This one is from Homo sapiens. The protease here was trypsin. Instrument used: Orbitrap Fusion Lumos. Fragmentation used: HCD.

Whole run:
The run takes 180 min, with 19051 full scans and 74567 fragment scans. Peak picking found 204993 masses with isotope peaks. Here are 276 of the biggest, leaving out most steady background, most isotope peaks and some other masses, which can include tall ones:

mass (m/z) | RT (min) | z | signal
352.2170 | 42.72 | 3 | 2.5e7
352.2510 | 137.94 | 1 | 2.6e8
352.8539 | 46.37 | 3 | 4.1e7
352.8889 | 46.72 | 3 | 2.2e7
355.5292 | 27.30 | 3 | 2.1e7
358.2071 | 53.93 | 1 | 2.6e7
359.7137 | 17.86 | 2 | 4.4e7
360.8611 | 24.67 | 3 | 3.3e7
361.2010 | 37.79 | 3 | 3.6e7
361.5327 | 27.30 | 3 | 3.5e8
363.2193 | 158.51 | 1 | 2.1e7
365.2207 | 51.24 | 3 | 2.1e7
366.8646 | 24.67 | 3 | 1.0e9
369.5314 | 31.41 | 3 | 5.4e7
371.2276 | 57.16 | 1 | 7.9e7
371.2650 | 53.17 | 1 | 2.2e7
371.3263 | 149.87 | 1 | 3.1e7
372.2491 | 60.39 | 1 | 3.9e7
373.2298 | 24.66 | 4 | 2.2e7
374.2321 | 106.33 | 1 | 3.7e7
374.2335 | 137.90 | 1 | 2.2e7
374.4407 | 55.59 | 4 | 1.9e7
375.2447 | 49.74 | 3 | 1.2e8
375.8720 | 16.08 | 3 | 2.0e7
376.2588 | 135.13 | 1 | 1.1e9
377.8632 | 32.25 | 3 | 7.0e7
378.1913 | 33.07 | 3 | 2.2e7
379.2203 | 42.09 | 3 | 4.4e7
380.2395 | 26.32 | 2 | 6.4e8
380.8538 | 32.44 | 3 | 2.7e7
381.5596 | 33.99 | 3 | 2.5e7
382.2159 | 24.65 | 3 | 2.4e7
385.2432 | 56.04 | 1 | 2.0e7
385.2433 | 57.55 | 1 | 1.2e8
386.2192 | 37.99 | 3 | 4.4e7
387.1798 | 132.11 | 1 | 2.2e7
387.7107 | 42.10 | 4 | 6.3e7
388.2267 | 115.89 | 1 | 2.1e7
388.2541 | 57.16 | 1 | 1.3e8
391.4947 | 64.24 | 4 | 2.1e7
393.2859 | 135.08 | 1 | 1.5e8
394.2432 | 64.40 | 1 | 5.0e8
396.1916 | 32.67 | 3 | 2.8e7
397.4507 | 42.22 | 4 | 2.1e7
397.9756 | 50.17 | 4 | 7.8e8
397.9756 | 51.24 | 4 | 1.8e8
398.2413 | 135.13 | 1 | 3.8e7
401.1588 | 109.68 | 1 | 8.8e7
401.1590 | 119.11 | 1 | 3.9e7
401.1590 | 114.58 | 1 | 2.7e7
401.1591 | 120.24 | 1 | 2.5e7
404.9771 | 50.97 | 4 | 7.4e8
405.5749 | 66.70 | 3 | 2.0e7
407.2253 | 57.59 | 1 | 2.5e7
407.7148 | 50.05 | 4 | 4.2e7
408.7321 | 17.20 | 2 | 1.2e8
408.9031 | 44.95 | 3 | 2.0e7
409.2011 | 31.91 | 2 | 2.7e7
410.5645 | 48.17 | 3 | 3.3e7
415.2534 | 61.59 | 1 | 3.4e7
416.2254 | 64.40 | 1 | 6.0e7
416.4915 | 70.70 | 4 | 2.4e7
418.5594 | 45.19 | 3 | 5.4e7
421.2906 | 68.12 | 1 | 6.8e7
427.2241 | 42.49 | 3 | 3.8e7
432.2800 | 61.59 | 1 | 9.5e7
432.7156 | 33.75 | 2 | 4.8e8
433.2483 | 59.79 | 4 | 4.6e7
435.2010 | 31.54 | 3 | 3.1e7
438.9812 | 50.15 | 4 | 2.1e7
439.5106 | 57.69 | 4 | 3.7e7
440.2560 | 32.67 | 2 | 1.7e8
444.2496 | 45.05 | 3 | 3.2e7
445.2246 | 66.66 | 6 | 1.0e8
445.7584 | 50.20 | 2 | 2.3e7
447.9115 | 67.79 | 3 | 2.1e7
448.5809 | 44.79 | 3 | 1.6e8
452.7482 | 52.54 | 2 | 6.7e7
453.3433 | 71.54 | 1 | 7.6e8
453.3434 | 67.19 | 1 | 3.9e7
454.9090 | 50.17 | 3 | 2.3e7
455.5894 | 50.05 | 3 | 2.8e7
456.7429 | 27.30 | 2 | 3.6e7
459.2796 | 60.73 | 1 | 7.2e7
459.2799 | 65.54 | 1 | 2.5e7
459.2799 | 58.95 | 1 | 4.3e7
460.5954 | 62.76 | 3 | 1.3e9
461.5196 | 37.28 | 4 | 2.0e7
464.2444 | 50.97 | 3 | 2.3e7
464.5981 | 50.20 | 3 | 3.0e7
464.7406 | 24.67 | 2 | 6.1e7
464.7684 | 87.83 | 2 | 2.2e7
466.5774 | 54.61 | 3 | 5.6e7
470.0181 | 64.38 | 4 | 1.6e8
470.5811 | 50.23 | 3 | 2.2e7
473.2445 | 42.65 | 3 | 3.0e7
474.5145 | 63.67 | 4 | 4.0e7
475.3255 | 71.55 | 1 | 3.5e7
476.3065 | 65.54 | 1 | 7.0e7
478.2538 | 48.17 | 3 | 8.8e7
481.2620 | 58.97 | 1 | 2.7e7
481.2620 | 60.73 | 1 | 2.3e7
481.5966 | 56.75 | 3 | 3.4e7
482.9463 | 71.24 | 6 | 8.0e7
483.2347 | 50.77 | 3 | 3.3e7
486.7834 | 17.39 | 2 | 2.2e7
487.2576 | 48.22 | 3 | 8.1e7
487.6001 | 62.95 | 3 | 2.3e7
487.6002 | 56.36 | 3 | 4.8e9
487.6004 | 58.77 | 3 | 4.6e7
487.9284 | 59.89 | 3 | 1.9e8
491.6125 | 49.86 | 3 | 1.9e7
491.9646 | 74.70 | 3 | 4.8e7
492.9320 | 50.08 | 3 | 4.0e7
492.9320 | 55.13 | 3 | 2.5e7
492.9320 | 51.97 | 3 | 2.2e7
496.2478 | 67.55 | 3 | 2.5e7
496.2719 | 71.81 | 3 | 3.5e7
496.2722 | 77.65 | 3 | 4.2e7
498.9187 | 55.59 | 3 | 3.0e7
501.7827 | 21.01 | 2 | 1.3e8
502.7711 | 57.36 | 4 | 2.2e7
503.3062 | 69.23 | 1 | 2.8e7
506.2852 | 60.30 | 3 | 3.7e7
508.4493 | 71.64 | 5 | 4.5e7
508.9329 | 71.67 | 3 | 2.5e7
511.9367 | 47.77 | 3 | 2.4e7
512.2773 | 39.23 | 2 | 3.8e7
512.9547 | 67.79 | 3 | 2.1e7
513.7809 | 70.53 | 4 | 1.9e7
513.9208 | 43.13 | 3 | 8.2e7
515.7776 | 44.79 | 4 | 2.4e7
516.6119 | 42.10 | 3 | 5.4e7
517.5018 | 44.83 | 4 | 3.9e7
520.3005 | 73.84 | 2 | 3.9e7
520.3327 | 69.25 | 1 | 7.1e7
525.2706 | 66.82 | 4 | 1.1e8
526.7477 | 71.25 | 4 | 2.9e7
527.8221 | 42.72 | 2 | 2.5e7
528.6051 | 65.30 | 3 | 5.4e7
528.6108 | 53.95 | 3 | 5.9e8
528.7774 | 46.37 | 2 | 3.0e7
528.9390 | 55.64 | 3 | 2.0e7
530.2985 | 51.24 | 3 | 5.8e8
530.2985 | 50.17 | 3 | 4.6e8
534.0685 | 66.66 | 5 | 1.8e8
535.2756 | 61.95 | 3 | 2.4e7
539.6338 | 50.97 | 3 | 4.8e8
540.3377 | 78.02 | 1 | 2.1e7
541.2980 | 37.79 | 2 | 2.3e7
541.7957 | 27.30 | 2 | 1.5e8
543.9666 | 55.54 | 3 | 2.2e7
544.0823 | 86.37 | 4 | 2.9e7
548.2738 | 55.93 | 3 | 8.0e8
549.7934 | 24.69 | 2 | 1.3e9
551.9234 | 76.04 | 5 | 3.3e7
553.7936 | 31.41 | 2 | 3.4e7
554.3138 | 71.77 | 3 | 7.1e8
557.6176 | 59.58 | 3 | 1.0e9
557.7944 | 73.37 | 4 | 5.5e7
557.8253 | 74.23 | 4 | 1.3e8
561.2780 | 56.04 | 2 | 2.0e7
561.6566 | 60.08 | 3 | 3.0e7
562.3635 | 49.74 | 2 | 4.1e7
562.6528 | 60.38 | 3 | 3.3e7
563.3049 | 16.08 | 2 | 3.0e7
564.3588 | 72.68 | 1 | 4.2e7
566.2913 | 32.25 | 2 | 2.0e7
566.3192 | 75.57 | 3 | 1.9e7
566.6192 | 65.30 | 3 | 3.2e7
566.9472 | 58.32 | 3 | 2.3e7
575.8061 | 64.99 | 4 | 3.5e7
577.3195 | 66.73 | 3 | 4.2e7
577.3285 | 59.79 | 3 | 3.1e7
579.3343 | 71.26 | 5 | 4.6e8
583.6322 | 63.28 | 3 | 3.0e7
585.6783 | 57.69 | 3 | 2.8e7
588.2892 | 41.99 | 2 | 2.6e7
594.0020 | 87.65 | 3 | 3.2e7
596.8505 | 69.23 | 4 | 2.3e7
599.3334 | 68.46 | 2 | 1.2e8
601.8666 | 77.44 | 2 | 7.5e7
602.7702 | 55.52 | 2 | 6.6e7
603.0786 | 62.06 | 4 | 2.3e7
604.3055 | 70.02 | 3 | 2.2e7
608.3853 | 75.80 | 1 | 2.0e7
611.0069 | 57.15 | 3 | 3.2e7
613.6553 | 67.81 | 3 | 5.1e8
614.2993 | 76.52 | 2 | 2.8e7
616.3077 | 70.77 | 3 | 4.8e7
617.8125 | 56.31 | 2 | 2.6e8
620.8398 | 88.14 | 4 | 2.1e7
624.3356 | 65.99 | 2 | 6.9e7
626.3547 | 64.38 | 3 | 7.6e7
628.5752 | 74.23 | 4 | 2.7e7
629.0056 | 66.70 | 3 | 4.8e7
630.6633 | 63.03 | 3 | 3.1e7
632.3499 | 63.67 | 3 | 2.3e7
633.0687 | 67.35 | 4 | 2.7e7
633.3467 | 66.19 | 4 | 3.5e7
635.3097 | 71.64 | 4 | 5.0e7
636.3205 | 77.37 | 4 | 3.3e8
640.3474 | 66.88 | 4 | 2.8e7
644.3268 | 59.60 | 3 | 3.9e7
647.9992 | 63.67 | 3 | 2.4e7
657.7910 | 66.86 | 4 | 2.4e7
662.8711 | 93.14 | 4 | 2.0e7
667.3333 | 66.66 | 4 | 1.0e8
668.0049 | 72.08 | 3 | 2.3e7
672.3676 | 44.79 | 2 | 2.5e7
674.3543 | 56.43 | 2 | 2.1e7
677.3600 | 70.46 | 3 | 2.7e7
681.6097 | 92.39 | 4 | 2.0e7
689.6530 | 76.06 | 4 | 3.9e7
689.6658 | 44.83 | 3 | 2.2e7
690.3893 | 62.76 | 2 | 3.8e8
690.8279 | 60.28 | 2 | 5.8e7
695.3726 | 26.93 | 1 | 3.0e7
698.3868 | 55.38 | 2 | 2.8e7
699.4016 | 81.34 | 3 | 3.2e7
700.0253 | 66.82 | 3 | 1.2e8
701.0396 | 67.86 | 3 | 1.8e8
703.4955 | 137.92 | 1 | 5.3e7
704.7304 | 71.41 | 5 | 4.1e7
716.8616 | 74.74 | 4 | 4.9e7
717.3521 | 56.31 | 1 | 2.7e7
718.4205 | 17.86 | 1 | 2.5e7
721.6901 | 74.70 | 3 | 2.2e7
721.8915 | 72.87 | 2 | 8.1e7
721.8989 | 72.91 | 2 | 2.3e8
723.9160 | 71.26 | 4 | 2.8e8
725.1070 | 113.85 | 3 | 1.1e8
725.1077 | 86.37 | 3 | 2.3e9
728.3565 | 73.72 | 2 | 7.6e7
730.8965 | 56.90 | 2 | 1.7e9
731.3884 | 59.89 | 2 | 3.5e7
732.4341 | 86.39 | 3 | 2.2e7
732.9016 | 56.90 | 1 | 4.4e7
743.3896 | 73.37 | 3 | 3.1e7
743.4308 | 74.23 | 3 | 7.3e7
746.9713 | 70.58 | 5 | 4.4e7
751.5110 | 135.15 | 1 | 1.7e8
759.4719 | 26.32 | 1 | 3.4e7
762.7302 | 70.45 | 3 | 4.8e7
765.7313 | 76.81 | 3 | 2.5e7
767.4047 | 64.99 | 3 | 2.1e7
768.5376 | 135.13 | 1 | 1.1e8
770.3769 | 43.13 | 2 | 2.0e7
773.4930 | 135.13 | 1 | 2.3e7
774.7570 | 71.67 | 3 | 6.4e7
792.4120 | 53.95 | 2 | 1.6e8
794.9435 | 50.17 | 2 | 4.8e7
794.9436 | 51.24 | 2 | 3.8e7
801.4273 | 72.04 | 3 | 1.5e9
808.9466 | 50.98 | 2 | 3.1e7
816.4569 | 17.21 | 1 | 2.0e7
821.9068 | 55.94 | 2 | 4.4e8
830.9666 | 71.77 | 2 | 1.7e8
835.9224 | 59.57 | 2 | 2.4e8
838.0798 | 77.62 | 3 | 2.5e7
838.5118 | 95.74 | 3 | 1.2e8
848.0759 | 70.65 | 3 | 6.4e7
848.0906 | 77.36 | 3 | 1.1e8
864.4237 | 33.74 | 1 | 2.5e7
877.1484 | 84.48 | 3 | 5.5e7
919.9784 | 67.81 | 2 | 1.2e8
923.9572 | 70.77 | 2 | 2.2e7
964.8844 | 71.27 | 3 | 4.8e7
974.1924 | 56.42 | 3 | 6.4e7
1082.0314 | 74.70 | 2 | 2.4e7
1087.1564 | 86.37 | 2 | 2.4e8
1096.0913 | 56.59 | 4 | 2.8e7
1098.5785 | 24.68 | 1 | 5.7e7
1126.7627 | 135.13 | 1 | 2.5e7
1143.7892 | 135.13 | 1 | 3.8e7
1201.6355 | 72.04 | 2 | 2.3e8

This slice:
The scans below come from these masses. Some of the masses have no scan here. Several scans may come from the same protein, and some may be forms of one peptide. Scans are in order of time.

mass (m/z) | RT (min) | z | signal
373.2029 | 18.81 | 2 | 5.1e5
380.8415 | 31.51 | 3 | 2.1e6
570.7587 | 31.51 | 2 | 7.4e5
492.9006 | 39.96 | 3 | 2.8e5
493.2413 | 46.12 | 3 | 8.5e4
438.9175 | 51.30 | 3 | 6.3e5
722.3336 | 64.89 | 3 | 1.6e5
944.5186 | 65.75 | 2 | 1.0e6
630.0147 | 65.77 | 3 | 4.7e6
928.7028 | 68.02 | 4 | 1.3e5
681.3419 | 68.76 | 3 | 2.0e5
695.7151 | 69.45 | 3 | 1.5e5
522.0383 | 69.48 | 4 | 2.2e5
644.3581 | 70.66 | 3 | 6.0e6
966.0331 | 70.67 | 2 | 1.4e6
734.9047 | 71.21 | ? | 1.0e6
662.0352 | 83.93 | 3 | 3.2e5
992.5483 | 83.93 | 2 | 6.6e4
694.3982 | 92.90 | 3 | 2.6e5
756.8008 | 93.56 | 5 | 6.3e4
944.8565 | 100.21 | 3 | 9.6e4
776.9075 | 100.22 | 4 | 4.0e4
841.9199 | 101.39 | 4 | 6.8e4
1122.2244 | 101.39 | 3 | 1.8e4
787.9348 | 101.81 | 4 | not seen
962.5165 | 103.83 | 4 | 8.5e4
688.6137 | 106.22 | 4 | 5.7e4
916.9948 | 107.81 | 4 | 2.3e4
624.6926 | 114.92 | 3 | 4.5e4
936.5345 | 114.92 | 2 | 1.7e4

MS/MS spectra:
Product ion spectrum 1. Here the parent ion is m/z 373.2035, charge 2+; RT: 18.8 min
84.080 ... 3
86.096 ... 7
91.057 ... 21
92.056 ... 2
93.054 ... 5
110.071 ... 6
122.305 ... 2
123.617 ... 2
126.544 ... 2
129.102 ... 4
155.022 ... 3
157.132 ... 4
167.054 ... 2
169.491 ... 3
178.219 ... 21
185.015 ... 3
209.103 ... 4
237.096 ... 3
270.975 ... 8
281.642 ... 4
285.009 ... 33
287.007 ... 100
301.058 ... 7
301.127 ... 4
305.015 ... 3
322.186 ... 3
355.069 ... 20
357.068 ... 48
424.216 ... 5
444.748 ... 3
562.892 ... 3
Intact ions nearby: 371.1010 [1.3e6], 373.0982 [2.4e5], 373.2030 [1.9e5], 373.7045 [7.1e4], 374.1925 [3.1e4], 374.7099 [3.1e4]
Ranked matches: unknown

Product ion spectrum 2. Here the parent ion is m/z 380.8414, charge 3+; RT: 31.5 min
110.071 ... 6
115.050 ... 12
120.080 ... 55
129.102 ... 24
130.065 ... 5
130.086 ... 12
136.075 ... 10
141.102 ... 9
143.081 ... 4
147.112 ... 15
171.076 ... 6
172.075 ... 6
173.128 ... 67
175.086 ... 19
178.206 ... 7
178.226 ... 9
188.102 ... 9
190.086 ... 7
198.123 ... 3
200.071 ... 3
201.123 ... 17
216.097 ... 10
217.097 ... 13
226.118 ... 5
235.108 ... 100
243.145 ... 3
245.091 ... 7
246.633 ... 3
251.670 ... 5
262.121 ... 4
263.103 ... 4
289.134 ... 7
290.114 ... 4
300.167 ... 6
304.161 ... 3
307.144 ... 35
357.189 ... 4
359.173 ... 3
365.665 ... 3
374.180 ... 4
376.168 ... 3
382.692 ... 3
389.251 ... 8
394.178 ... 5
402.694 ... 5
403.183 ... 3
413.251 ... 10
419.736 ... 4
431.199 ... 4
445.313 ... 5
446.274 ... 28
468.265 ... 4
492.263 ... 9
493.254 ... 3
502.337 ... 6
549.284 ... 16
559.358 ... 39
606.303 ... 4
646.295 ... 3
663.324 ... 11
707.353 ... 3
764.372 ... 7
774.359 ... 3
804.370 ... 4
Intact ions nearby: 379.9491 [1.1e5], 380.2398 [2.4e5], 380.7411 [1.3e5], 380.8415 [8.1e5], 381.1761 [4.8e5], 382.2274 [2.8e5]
Ranked matches:
1. DFNTNK(gg)C(cam)K (0.99)
Protein: ELAV-like protein 1 (ELAVL1, Q15717) (or a close relative)
Peaks accounted for:
m/z 120.080: imm F
m/z 129.102: y(1)-H2O
m/z 130.086: y(1)-NH3
m/z 147.112: y(1)
m/z 235.108: a(2)
m/z 245.091: b(2)-H2O
m/z 263.103: b(2)
m/z 289.134: y(2)-H2O
m/z 290.114: y(2)-NH3
m/z 307.144: y(2)
m/z 374.180: y(5)-NH3++
m/z 382.692: y(5)++
m/z 431.199: y(6)-NH3++
m/z 549.284: y(3)
m/z 646.295: y(4)-NH3
m/z 663.324: y(4)
m/z 764.372: y(5)

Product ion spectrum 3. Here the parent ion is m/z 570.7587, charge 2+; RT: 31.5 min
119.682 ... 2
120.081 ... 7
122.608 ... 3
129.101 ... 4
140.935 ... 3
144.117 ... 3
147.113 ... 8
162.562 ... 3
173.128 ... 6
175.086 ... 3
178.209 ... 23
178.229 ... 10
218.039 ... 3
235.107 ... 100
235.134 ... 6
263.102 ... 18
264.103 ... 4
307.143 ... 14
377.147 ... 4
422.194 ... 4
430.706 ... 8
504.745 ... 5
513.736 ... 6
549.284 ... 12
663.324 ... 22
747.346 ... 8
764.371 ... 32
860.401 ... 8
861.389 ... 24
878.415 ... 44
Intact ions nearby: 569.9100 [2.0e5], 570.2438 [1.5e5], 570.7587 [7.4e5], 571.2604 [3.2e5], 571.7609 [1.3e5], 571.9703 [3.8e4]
Same neutral mass as scan 2, at another charge and at about the same time. The peaks in common include scan 2's b(2), y(1), y(2), y(3), y(4) and y(5).
Ranked matches:
1. DFNTNK(gg)C(cam)K (0.99)
Protein: ELAV-like protein 1 (ELAVL1, Q15717) (or a close relative)
Peaks accounted for:
m/z 120.081: imm F
m/z 129.101: y(1)-H2O
m/z 147.113: y(1)
m/z 235.107: a(2)
m/z 263.102: b(2)
m/z 307.143: y(2)
m/z 377.147: b(3)
m/z 430.706: y(6)-H2O++
m/z 549.284: y(3)
m/z 663.324: y(4)
m/z 747.346: y(5)-NH3
m/z 764.371: y(5)
m/z 860.401: y(6)-H2O
m/z 861.389: y(6)-NH3
m/z 878.415: y(6)

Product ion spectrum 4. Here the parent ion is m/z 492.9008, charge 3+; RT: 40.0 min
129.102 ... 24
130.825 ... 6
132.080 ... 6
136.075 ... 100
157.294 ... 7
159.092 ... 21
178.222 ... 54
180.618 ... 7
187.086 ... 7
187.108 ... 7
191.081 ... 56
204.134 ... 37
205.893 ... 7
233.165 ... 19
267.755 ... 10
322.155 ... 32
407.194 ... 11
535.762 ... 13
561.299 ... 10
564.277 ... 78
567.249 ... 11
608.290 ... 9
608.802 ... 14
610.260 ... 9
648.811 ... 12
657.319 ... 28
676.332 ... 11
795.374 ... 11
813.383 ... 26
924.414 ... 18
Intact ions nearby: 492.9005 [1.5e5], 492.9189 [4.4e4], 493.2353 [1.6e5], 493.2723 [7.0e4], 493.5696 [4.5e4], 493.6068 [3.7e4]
Ranked matches:
1. KKHVC(cam)C(cam)DC(cam)K(gg)K (0.50)
2. KKHVC(cam)C(cam)DC(cam)KK(gg) (0.05)
3. none of these (0.45)
Too few site-determining ions to place the modification firmly.
Protein: E3 ubiquitin-protein ligase RNF34 (RNF34, Q969K3), if the peptide is right
Fragments explained for the first candidate:
m/z 129.102: b(2)++
m/z 407.194: b(6)++
m/z 795.374: b(6)-H2O
m/z 813.383: b(6)

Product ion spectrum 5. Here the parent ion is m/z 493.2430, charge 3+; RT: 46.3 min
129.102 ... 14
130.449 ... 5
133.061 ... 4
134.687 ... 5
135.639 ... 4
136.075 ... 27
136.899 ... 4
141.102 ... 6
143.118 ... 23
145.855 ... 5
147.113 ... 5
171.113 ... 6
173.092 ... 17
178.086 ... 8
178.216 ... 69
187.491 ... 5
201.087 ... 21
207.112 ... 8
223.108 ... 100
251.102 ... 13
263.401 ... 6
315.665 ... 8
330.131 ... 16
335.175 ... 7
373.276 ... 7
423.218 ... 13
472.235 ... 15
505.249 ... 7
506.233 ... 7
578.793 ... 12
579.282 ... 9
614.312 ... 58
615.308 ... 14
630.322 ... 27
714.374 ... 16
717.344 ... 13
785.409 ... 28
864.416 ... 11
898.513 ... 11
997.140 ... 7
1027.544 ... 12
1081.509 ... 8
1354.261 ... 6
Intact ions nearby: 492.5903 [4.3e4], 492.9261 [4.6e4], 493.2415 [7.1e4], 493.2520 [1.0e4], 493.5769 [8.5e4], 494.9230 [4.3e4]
Ranked matches:
1. SYAEELAK(gg)HGMK (0.99)
Protein: Very-long-chain 3-oxoacyl-CoA reductase (HSD17B12, Q53GQ0)
Peaks accounted for:
m/z 129.102: y(1)-H2O
m/z 136.075: imm Y
m/z 147.113: y(1)
m/z 173.092: int. AE-CO
m/z 201.087: int. AE
m/z 223.108: a(2)
m/z 251.102: b(2)
m/z 330.131: int. AEE
m/z 335.175: y(3)
m/z 472.235: y(4)
m/z 578.793: y(9)++
m/z 614.312: y(10)++
m/z 714.374: y(5)
m/z 785.409: y(6)
m/z 1027.544: y(8)

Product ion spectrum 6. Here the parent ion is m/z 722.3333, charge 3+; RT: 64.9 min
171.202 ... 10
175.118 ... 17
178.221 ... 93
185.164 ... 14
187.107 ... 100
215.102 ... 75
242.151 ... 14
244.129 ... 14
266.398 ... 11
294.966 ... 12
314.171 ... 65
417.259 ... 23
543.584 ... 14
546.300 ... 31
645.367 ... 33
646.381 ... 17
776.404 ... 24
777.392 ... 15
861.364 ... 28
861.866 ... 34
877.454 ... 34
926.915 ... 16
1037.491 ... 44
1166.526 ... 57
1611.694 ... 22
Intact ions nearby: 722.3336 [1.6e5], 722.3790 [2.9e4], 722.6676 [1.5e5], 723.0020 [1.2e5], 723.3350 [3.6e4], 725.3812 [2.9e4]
Ranked matches:
1. DVVIQDDDVEC(cam)TMVEK(gg)R (0.99)
Protein: Protein kinase C alpha type (PRKCA, P17252) (or a close relative)
Peaks accounted for:
m/z 175.118: y(1)
m/z 187.107: a(2)
m/z 215.102: b(2)
m/z 242.151: int. IQ
m/z 314.171: b(3)
m/z 417.259: y(2)
m/z 546.300: y(3)
m/z 645.367: y(4)
m/z 776.404: y(5)
m/z 861.364: y(13)-NH3++
m/z 861.866: y(13)-NH3++ iso1
m/z 877.454: y(6)
m/z 1037.491: y(7)
m/z 1166.526: y(8)

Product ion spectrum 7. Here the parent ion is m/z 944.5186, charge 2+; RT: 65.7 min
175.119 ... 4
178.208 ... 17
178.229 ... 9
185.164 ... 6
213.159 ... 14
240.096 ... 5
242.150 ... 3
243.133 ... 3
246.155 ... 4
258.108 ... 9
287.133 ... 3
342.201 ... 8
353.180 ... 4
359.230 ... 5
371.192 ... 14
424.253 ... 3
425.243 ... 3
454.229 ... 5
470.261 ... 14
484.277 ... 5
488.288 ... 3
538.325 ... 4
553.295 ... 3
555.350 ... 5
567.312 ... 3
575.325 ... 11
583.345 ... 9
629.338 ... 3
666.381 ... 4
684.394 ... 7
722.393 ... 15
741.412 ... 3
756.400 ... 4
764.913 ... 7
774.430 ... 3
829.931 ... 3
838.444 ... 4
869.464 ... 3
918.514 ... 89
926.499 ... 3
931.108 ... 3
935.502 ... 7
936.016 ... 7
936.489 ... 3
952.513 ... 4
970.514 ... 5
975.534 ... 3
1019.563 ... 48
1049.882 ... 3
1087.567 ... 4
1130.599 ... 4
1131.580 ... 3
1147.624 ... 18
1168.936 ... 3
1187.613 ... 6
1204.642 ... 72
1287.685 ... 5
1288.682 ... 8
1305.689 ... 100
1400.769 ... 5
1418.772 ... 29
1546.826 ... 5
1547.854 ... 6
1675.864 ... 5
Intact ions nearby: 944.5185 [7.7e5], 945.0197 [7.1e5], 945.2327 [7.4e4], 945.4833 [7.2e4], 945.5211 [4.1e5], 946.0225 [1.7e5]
Ranked matches:
1. VLEQLTGQTPVFSK(gg)AR (0.99)
Protein: Large ribosomal subunit protein uL5 (RPL11, P62913)
Peaks accounted for:
m/z 175.119: y(1)
m/z 185.164: a(2)
m/z 213.159: b(2)
m/z 240.096: int. EQ-H2O
m/z 242.150: int. QL
m/z 243.133: int. LE
m/z 246.155: y(2)
m/z 258.108: int. EQ
m/z 287.133: int. TGQ
m/z 342.201: b(3)
m/z 353.180: int. LEQ-H2O
m/z 371.192: int. LEQ
m/z 470.261: b(4)
m/z 484.277: int. LEQL
m/z 488.288: y(3)
m/z 555.350: a(5)
m/z 575.325: y(4)
m/z 583.345: b(5)
m/z 666.381: b(6)-H2O
m/z 684.394: b(6)
m/z 722.393: y(5)
m/z 741.412: b(7)
m/z 764.913: y(13)-H2O++
m/z 829.931: y(14)-NH3++
m/z 838.444: y(14)++
m/z 869.464: b(8)
m/z 918.514: y(7)
m/z 935.502: prec-H2O++
m/z 936.016: prec-NH3++
m/z 952.513: b(9)-H2O
m/z 970.514: b(9)
m/z 1019.563: y(8)
m/z 1130.599: y(9)-NH3
m/z 1147.624: y(9)
m/z 1187.613: y(10)-NH3
m/z 1204.642: y(10)
m/z 1287.685: y(11)-H2O
m/z 1288.682: y(11)-NH3
m/z 1305.689: y(11)
m/z 1418.772: y(12)
m/z 1546.826: y(13)
m/z 1675.864: y(14)

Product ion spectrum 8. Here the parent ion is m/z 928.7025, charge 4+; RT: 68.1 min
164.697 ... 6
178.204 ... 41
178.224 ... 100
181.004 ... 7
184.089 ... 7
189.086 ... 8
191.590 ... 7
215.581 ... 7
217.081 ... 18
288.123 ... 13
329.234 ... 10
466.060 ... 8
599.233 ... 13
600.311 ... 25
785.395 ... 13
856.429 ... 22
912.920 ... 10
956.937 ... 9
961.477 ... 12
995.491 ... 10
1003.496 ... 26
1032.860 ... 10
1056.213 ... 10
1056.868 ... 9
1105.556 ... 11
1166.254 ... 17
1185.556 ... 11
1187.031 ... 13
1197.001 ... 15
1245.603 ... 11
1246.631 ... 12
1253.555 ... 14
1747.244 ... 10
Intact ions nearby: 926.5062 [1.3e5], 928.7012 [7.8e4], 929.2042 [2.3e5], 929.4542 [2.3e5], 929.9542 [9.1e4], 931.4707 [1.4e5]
Ranked matches:
1. SEAEEAITSFN(deam)GHKPPGSSEPITVK(gg)FAANPNQNK (0.60)
2. none of these (0.40)
Protein: ELAV-like protein 1 (ELAVL1, Q15717), if the peptide is right
Peaks accounted for:
m/z 189.086: a(2)
m/z 217.081: b(2)
m/z 288.123: b(3)
m/z 599.233: b(6)-H2O
m/z 600.311: y(5)
m/z 785.395: y(7)
m/z 856.429: y(8)
m/z 1003.496: y(9)
m/z 1056.213: y(29)+++
m/z 1105.556: y(20)++

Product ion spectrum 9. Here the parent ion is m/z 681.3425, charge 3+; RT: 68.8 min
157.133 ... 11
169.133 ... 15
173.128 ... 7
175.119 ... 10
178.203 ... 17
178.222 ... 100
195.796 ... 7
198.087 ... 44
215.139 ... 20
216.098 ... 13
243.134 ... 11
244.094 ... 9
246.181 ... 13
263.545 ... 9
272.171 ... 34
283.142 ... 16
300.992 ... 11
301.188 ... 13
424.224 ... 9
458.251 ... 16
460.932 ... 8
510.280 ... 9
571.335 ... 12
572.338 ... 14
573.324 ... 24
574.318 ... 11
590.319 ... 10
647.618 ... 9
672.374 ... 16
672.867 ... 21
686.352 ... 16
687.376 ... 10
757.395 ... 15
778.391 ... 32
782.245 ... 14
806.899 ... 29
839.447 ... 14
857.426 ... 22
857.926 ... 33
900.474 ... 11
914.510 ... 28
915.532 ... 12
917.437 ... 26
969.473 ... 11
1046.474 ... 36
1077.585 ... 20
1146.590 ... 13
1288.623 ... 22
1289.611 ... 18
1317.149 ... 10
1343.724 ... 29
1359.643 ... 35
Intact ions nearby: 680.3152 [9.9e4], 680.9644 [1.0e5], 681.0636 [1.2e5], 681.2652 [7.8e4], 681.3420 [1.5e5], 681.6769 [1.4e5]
Ranked matches:
1. GSAITGPVAK(gg)EC(cam)ADLWPR (0.99)
Protein: Large ribosomal subunit protein uL14 (RPL23, P62829)
Peaks accounted for:
m/z 175.119: y(1)
m/z 198.087: b(3)-H2O
m/z 216.098: b(3)
m/z 272.171: y(2)
m/z 458.251: y(3)
m/z 571.335: y(4)
m/z 686.352: y(5)
m/z 757.395: y(6)
m/z 778.391: y(12)++
m/z 806.899: y(13)++
m/z 857.426: y(14)++
m/z 857.926: y(14)++ iso1
m/z 917.437: y(7)
m/z 1046.474: y(8)
m/z 1288.623: y(9)
m/z 1359.643: y(10)

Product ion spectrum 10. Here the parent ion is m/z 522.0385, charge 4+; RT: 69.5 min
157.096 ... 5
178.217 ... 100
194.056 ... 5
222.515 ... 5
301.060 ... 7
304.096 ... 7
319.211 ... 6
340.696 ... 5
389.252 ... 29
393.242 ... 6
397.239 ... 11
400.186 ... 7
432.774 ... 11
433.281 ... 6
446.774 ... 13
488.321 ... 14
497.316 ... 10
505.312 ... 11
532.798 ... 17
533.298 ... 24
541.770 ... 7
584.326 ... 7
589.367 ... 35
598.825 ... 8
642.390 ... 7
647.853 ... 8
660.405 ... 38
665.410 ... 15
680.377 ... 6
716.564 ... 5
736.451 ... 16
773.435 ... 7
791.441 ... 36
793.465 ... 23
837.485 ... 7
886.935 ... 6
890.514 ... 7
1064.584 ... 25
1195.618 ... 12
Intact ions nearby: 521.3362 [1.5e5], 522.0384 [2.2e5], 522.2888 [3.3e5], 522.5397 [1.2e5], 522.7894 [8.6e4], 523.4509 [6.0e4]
Ranked matches:
1. LNRLPAAGVGDMVMATVK(gg)K (0.99)
Protein: Large ribosomal subunit protein uL14 (RPL23, P62829)
Peaks accounted for:
m/z 157.096: int. GV
m/z 304.096: int. GDM
m/z 389.252: y(2)
m/z 397.239: b(8)++
m/z 446.774: b(9)++
m/z 488.321: y(3)
m/z 497.316: b(4)
m/z 532.798: b(11)++
m/z 589.367: y(4)
m/z 642.390: y(5)-H2O
m/z 647.853: b(13)++
m/z 660.405: y(5)
m/z 665.410: b(6)
m/z 736.451: b(7)
m/z 773.435: y(6)-H2O
m/z 791.441: y(6)
m/z 793.465: b(8)
m/z 890.514: y(7)
m/z 1064.584: b(11)
m/z 1195.618: b(12)

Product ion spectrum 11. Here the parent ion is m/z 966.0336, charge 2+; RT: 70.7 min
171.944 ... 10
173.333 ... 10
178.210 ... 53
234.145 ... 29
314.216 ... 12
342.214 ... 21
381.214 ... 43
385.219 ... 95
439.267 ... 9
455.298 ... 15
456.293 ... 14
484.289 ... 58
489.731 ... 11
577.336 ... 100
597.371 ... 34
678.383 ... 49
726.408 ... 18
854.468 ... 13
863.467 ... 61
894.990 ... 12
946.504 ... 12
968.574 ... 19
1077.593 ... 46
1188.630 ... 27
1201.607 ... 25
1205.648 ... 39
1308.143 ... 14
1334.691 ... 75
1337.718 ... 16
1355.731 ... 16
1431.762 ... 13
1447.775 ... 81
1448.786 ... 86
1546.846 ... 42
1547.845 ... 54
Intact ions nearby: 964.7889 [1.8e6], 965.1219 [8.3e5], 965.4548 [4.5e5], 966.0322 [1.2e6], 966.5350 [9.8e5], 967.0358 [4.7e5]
Ranked matches:
1. AAK(gg)VLEQLTGQTPVFSK (0.99)
Protein: Large ribosomal subunit protein uL5 (RPL11, P62913)
Peaks accounted for:
m/z 234.145: y(2)
m/z 314.216: int. K(gg)V-CO
m/z 342.214: int. K(gg)V
m/z 381.214: y(3)
m/z 385.219: b(3)
m/z 455.298: int. K(gg)VL
m/z 456.293: a(4)
m/z 484.289: b(4)
m/z 577.336: y(5)
m/z 597.371: b(5)
m/z 678.383: y(6)
m/z 726.408: b(6)
m/z 854.468: b(7)
m/z 863.467: y(8)
m/z 894.990: y(15)++
m/z 946.504: y(9)-H2O
m/z 1077.593: y(10)
m/z 1188.630: y(11)-NH3
m/z 1205.648: y(11)
m/z 1334.691: y(12)
m/z 1337.718: b(12)-NH3
m/z 1447.775: y(13)
m/z 1448.786: y(13) iso1
m/z 1546.846: y(14)
m/z 1547.845: y(14) iso1

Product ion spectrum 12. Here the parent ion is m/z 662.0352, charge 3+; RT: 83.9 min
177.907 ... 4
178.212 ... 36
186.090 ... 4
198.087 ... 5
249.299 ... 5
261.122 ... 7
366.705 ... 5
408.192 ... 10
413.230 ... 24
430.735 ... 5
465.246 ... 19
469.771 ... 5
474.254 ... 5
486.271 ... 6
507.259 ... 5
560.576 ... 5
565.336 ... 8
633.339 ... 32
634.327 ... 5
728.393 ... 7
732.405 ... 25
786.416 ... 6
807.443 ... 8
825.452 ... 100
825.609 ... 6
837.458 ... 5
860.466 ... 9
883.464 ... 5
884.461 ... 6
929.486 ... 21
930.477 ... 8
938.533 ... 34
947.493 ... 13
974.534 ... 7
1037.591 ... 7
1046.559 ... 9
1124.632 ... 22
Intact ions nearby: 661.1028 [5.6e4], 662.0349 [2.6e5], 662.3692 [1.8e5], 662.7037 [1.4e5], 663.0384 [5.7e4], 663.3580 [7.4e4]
Ranked matches:
1. SK(gg)GVFVQSVLPYFVATK (0.99)
Protein: Very-long-chain 3-oxoacyl-CoA reductase (HSD17B12, Q53GQ0)
Peaks accounted for:
m/z 261.122: int. PY
m/z 366.705: b(6)++
m/z 408.192: int. PYF
m/z 413.230: y(7)++
m/z 430.735: b(7)++
m/z 465.246: b(8)-H2O++
m/z 469.771: y(8)++
m/z 474.254: b(8)++
m/z 486.271: b(4)
m/z 507.259: int. PYFV
m/z 565.336: y(5)
m/z 633.339: b(5)
m/z 728.393: y(6)
m/z 732.405: b(6)
m/z 807.443: y(7)-H2O
m/z 825.452: y(7)
m/z 860.466: b(7)
m/z 929.486: b(8)-H2O
m/z 930.477: b(8)-NH3
m/z 938.533: y(8)
m/z 947.493: b(8)
m/z 1037.591: y(9)
m/z 1046.559: b(9)
m/z 1124.632: y(10)

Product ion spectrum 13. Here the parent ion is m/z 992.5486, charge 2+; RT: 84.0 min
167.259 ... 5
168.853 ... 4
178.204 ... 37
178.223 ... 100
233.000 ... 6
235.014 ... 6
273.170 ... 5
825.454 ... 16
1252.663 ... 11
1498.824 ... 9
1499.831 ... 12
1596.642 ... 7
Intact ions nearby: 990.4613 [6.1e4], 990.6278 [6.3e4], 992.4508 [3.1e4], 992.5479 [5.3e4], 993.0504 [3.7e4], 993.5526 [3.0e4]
Ranked matches:
1. SK(gg)GVFVQSVLPYFVATK (0.60)
2. none of these (0.40)
Protein: Very-long-chain 3-oxoacyl-CoA reductase (HSD17B12, Q53GQ0), if the peptide is right
Peaks accounted for:
m/z 825.454: y(7)
m/z 1498.824: y(13)
m/z 1499.831: y(13) iso1

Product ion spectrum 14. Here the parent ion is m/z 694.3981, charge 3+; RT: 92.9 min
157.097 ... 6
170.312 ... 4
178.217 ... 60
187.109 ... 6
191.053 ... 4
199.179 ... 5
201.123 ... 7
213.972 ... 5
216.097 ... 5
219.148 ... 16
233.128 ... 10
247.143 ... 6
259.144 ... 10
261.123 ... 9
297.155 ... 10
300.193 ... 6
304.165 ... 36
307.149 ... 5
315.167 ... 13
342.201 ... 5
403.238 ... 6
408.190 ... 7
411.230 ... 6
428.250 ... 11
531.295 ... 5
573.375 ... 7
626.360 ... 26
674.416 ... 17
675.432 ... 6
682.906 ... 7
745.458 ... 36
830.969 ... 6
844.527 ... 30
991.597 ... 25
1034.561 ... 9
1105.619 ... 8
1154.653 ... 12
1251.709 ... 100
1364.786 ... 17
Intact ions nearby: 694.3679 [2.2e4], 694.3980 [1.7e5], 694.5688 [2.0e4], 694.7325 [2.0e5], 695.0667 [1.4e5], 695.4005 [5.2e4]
Ranked matches:
1. GVFVQSVLPYFVATK(gg)LAK (0.95)
Protein: Very-long-chain 3-oxoacyl-CoA reductase (HSD17B12, Q53GQ0)
Peaks accounted for:
m/z 157.097: b(2)
m/z 187.109: int. SV
m/z 201.123: y(2)-NH3
m/z 216.097: int. QS
m/z 219.148: int. VF-CO
m/z 233.128: int. PY-CO
m/z 247.143: int. VF
m/z 261.123: int. PY
m/z 297.155: int. VQS-H2O
m/z 300.193: int. SVL
m/z 304.165: b(3)
m/z 315.167: int. VQS
m/z 403.238: b(4)
m/z 408.190: int. PYF
m/z 428.250: int. QSVL
m/z 531.295: b(5)
m/z 573.375: y(4)
m/z 626.360: y(10)++
m/z 674.416: y(5)
m/z 682.906: y(11)++
m/z 745.458: y(6)
m/z 830.969: y(14)-H2O++
m/z 844.527: y(7)
m/z 991.597: y(8)
m/z 1154.653: y(9)
m/z 1251.709: y(10)
m/z 1364.786: y(11)

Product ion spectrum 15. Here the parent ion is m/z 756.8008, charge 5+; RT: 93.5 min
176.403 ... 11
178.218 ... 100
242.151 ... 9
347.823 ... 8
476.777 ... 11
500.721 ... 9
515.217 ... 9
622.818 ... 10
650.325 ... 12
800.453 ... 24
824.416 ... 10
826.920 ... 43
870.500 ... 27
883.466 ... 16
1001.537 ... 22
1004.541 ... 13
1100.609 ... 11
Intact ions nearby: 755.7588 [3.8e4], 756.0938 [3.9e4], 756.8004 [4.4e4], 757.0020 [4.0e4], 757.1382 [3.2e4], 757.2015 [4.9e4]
Ranked matches:
1. KAETVLDLMVTNSQK(gg)LQLPENFDIHPVGSLAEK via the M+1 peak (0.60)
2. none of these (0.40)
Protein: Ankyrin repeat and SOCS box protein 6 (ASB6, Q9NWX5), if the peptide is right
Peaks accounted for:
m/z 242.151: int. LQ
m/z 800.453: y(8)
m/z 826.920: y(15)++
m/z 870.500: b(8)
m/z 883.466: y(16)++
m/z 1001.537: b(9)
m/z 1100.609: b(10)

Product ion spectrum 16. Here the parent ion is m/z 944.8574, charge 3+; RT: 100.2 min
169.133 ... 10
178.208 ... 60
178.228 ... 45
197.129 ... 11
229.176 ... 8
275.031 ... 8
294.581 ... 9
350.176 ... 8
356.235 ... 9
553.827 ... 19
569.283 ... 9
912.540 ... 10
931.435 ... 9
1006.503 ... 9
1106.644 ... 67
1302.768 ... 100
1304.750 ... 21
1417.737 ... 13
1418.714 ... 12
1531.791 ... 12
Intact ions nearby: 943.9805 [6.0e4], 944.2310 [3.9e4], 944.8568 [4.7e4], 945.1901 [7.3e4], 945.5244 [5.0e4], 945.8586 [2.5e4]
Ranked matches:
1. SK(gg)GAILNISSGSGMLPVPLLTIYSATK (0.60)
2. none of these (0.40)
Protein: Very-long-chain 3-oxoacyl-CoA reductase (HSD17B12, Q53GQ0), if the peptide is right
Peaks accounted for:
m/z 169.133: int. PV-CO
m/z 197.129: int. PV
m/z 553.827: y(10)++
m/z 1106.644: y(10)
m/z 1302.768: y(12)

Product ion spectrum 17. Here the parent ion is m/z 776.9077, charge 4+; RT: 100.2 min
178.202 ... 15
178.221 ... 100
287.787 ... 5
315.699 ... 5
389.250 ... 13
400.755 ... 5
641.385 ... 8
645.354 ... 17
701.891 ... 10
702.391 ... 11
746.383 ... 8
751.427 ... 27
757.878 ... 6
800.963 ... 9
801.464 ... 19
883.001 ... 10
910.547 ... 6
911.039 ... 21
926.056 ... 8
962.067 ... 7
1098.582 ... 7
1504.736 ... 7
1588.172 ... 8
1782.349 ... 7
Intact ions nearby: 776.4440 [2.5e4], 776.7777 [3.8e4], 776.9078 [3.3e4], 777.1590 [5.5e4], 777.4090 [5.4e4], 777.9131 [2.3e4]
Ranked matches:
1. YDPSIGIYGLDFYVVLGRPGFSIADK(gg)K (0.80)
2. YDPSIGIYGLDFYVVLGRPGFSIADKK(gg) (0.10)
Too few site-determining ions to place the modification firmly.
Protein: Large ribosomal subunit protein uL5 (RPL11, P62913)
Fragments explained for the first candidate:
m/z 389.250: y(2)
m/z 645.354: y(11)++
m/z 701.891: y(12)++
m/z 702.391: y(12)++ iso1
m/z 746.383: b(7)
m/z 751.427: y(13)++
m/z 800.963: y(14)++
m/z 1098.582: y(19)++

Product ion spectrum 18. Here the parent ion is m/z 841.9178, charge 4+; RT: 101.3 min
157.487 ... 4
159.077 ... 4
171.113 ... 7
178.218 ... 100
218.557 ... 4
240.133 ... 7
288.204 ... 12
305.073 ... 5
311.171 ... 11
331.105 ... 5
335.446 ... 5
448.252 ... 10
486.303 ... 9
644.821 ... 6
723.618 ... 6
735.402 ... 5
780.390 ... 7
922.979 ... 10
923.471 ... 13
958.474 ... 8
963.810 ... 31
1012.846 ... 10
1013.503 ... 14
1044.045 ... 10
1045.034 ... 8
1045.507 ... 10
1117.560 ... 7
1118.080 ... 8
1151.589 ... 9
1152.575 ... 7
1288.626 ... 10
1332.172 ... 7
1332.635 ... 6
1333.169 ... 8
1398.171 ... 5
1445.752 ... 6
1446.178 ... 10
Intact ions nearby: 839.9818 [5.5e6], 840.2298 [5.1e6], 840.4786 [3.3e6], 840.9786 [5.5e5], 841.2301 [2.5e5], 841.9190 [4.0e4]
Ranked matches:
1. GISAFPESDNLFK(gg)WVGTIHGAAGTVYEDLR (0.90)
Protein: Ubiquitin-conjugating enzyme E2 C (UBE2C, O00762)
Peaks accounted for:
m/z 171.113: b(2)
m/z 240.133: b(3)-H2O
m/z 288.204: y(2)
m/z 311.171: b(4)-H2O
m/z 644.821: y(12)++
m/z 780.390: y(15)++
m/z 922.979: y(17)++
m/z 963.810: y(25)+++
m/z 1012.846: y(26)+++
m/z 1044.045: y(18)++
m/z 1117.560: y(19)++
m/z 1151.589: y(11)
m/z 1288.626: y(12)
m/z 1332.172: y(23)++

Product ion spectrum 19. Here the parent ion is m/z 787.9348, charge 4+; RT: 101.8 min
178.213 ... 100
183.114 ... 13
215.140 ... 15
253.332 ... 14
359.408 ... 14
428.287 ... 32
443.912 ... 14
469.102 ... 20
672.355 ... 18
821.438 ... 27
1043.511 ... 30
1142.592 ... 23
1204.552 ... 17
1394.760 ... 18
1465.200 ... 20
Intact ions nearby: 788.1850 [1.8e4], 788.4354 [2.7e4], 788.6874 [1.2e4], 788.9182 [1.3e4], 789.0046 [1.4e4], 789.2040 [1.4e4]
Ranked matches:
1. ITTVIQHVFQNLILGSK(gg)VNWAEDPALK (0.90)
Protein: Centromere protein H (CENPH, Q9H3R5)
Peaks accounted for:
m/z 215.140: b(2)
m/z 428.287: y(4)
m/z 672.355: y(6)
m/z 821.438: y(14)++
m/z 1043.511: y(9)
m/z 1142.592: y(10)
m/z 1394.760: b(12)

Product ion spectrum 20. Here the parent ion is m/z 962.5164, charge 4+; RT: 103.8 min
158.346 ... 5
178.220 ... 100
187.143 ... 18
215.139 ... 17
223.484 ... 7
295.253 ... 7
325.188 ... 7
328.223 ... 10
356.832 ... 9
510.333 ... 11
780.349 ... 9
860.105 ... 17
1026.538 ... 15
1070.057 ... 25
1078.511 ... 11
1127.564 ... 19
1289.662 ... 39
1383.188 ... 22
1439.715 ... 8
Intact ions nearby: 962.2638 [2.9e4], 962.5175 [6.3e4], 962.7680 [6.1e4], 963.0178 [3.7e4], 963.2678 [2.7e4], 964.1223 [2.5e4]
Ranked matches:
1. TILLSIQSLLGEPNIDSPLNTHAAELWK(gg)NPTAFK via the M+1 peak (0.45)
2. TILLSIQSLLGEPNIDSPLNTHAAELWKNPTAFK(gg) via the M+1 peak (0.10)
3. none of these (0.45)
Too few site-determining ions to place the modification firmly.
Protein: Ubiquitin-conjugating enzyme E2 C (UBE2C, O00762), if the peptide is right
Fragments explained for the first candidate:
m/z 187.143: a(2)
m/z 215.139: b(2)
m/z 325.188: int. PNI
m/z 328.223: b(3)
m/z 510.333: b(5)-H2O
m/z 860.105: y(22)+++
m/z 1026.538: y(17)++
m/z 1070.057: y(18)++
m/z 1127.564: y(19)++
m/z 1289.662: y(22)++

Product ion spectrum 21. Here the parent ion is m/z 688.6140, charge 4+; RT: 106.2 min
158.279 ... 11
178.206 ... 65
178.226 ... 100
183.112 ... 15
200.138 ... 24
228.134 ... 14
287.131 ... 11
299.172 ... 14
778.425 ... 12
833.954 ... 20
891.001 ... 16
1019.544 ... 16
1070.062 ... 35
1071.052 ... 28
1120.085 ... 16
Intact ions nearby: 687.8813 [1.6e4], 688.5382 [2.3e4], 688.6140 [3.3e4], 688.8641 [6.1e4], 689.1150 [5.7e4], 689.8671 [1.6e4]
Ranked matches:
1. NLANTVTEEILEK(gg)AFSQFGKLER (0.30)
2. NLANTVTEEILEKAFSQFGK(gg)LER (0.25)
3. none of these (0.45)
Too few site-determining ions to place the modification firmly.
Protein: Heterogeneous nuclear ribonucleoprotein Q (SYNCRIP, O60506), if the peptide is right
Fragments explained for the first candidate:
m/z 200.138: a(2)
m/z 228.134: b(2)
m/z 299.172: b(3)
m/z 833.954: y(13)++
m/z 1019.544: y(16)++
m/z 1070.062: y(17)++

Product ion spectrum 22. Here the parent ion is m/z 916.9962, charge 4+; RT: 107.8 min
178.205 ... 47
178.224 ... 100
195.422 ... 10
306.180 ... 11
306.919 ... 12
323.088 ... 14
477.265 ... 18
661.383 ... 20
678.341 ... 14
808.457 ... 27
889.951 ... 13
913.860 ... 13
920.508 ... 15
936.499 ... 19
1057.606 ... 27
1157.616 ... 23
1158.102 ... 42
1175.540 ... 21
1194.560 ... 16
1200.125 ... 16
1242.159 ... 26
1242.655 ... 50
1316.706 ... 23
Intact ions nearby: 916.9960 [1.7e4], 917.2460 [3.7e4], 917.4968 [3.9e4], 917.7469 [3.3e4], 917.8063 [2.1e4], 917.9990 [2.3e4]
Ranked matches:
1. AGLTLKPQTFPLTVTNRPMMDVAFVQFLASVSGK (0.60)
2. none of these (0.40)
Protein: BOS complex subunit NOMO1 (NOMO1, Q15155), if the peptide is right
Peaks accounted for:
m/z 477.265: y(5)
m/z 661.383: y(7)
m/z 808.457: y(8)
m/z 936.499: y(9)
m/z 1057.606: b(10)
m/z 1242.159: b(23)++
m/z 1242.655: b(23)++ iso1

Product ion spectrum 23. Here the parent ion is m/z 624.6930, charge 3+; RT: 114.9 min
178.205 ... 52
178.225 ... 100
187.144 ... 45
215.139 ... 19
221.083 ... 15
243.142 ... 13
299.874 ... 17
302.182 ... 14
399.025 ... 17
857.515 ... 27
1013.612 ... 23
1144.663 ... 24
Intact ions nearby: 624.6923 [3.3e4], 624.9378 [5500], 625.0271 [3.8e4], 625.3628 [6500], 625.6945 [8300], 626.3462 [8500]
Ranked matches:
1. TLATDILMGVLK(gg)EVVR (0.90)
Protein: ATP-dependent RNA helicase DHX15 (DHX15, O43143)
Peaks accounted for:
m/z 187.144: a(2)
m/z 215.139: b(2)
m/z 243.142: y(4)-NH3++
m/z 857.515: y(6)
m/z 1013.612: y(8)
m/z 1144.663: y(9)

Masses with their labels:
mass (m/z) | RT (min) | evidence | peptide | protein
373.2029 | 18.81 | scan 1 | no label | -
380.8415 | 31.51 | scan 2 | DFNTNK(gg)C(cam)K | ELAVL1 (or a close relative)
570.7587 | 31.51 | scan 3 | DFNTNK(gg)C(cam)K | ELAVL1 (or a close relative)
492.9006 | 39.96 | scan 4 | KKHVC(cam)C(cam)DC(cam)K(gg)K (uncertain) | RNF34, if the peptide is right
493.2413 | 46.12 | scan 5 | SYAEELAK(gg)HGMK | HSD17B12
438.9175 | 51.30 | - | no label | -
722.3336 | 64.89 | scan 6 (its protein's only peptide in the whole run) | DVVIQDDDVEC(cam)TMVEK(gg)R | PRKCA (or a close relative) (rests on one peptide)
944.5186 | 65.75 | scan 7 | VLEQLTGQTPVFSK(gg)AR | RPL11
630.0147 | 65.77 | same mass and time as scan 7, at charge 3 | VLEQLTGQTPVFSK(gg)AR | RPL11
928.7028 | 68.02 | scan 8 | SEAEEAITSFN(deam)GHKPPGSSEPITVK(gg)FAANPNQNK (uncertain) | ELAVL1, if the peptide is right
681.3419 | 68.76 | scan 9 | GSAITGPVAK(gg)EC(cam)ADLWPR | RPL23
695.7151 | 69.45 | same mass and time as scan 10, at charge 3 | LNRLPAAGVGDMVMATVK(gg)K | RPL23
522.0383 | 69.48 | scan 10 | LNRLPAAGVGDMVMATVK(gg)K | RPL23
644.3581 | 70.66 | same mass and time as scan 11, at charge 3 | AAK(gg)VLEQLTGQTPVFSK | RPL11
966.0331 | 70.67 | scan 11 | AAK(gg)VLEQLTGQTPVFSK | RPL11
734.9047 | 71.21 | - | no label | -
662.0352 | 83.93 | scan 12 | SK(gg)GVFVQSVLPYFVATK | HSD17B12
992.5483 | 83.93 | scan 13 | SK(gg)GVFVQSVLPYFVATK (uncertain) | HSD17B12, if the peptide is right
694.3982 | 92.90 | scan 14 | GVFVQSVLPYFVATK(gg)LAK | HSD17B12
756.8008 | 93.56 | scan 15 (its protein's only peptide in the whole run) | KAETVLDLMVTNSQK(gg)LQLPENFDIHPVGSLAEK via the M+1 peak (uncertain) | ASB6, if the peptide is right (rests on one peptide)
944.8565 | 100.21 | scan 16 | SK(gg)GAILNISSGSGMLPVPLLTIYSATK (uncertain) | HSD17B12, if the peptide is right
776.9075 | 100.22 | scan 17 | YDPSIGIYGLDFYVVLGRPGFSIADK(gg)K (site uncertain) | RPL11
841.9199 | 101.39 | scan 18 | GISAFPESDNLFK(gg)WVGTIHGAAGTVYEDLR | UBE2C
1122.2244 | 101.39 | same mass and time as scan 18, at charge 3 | GISAFPESDNLFK(gg)WVGTIHGAAGTVYEDLR | UBE2C
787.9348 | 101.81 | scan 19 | ITTVIQHVFQNLILGSK(gg)VNWAEDPALK | CENPH
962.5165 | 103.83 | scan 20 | TILLSIQSLLGEPNIDSPLNTHAAELWK(gg)NPTAFK via the M+1 peak (only a guess) | UBE2C, if the peptide is right
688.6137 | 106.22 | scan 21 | NLANTVTEEILEK(gg)AFSQFGKLER (only a guess) | SYNCRIP, if the peptide is right
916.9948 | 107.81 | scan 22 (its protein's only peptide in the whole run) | AGLTLKPQTFPLTVTNRPMMDVAFVQFLASVSGK (uncertain) | NOMO1, if the peptide is right (rests on one peptide)
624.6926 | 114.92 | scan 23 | TLATDILMGVLK(gg)EVVR | DHX15
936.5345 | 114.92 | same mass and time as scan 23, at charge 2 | TLATDILMGVLK(gg)EVVR | DHX15

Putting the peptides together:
- Scans 5, 12 and 14: 3 peptides of Very-long-chain 3-oxoacyl-CoA reductase (HSD17B12, Q53GQ0). These scans cover residues 65-76 and 222-241 of its 312 residues. Scans 13 and 16 may belong here too.
- Scans 7, 11 and 17: 3 peptides of Large ribosomal subunit protein uL5 (RPL11, P62913). These scans cover residues 36-54 and 119-145 of its 178 residues.
- Scans 9 and 10: 2 peptides of Large ribosomal subunit protein uL14 (RPL23, P62829). These scans cover residues 49-67 and 114-131 of its 140 residues.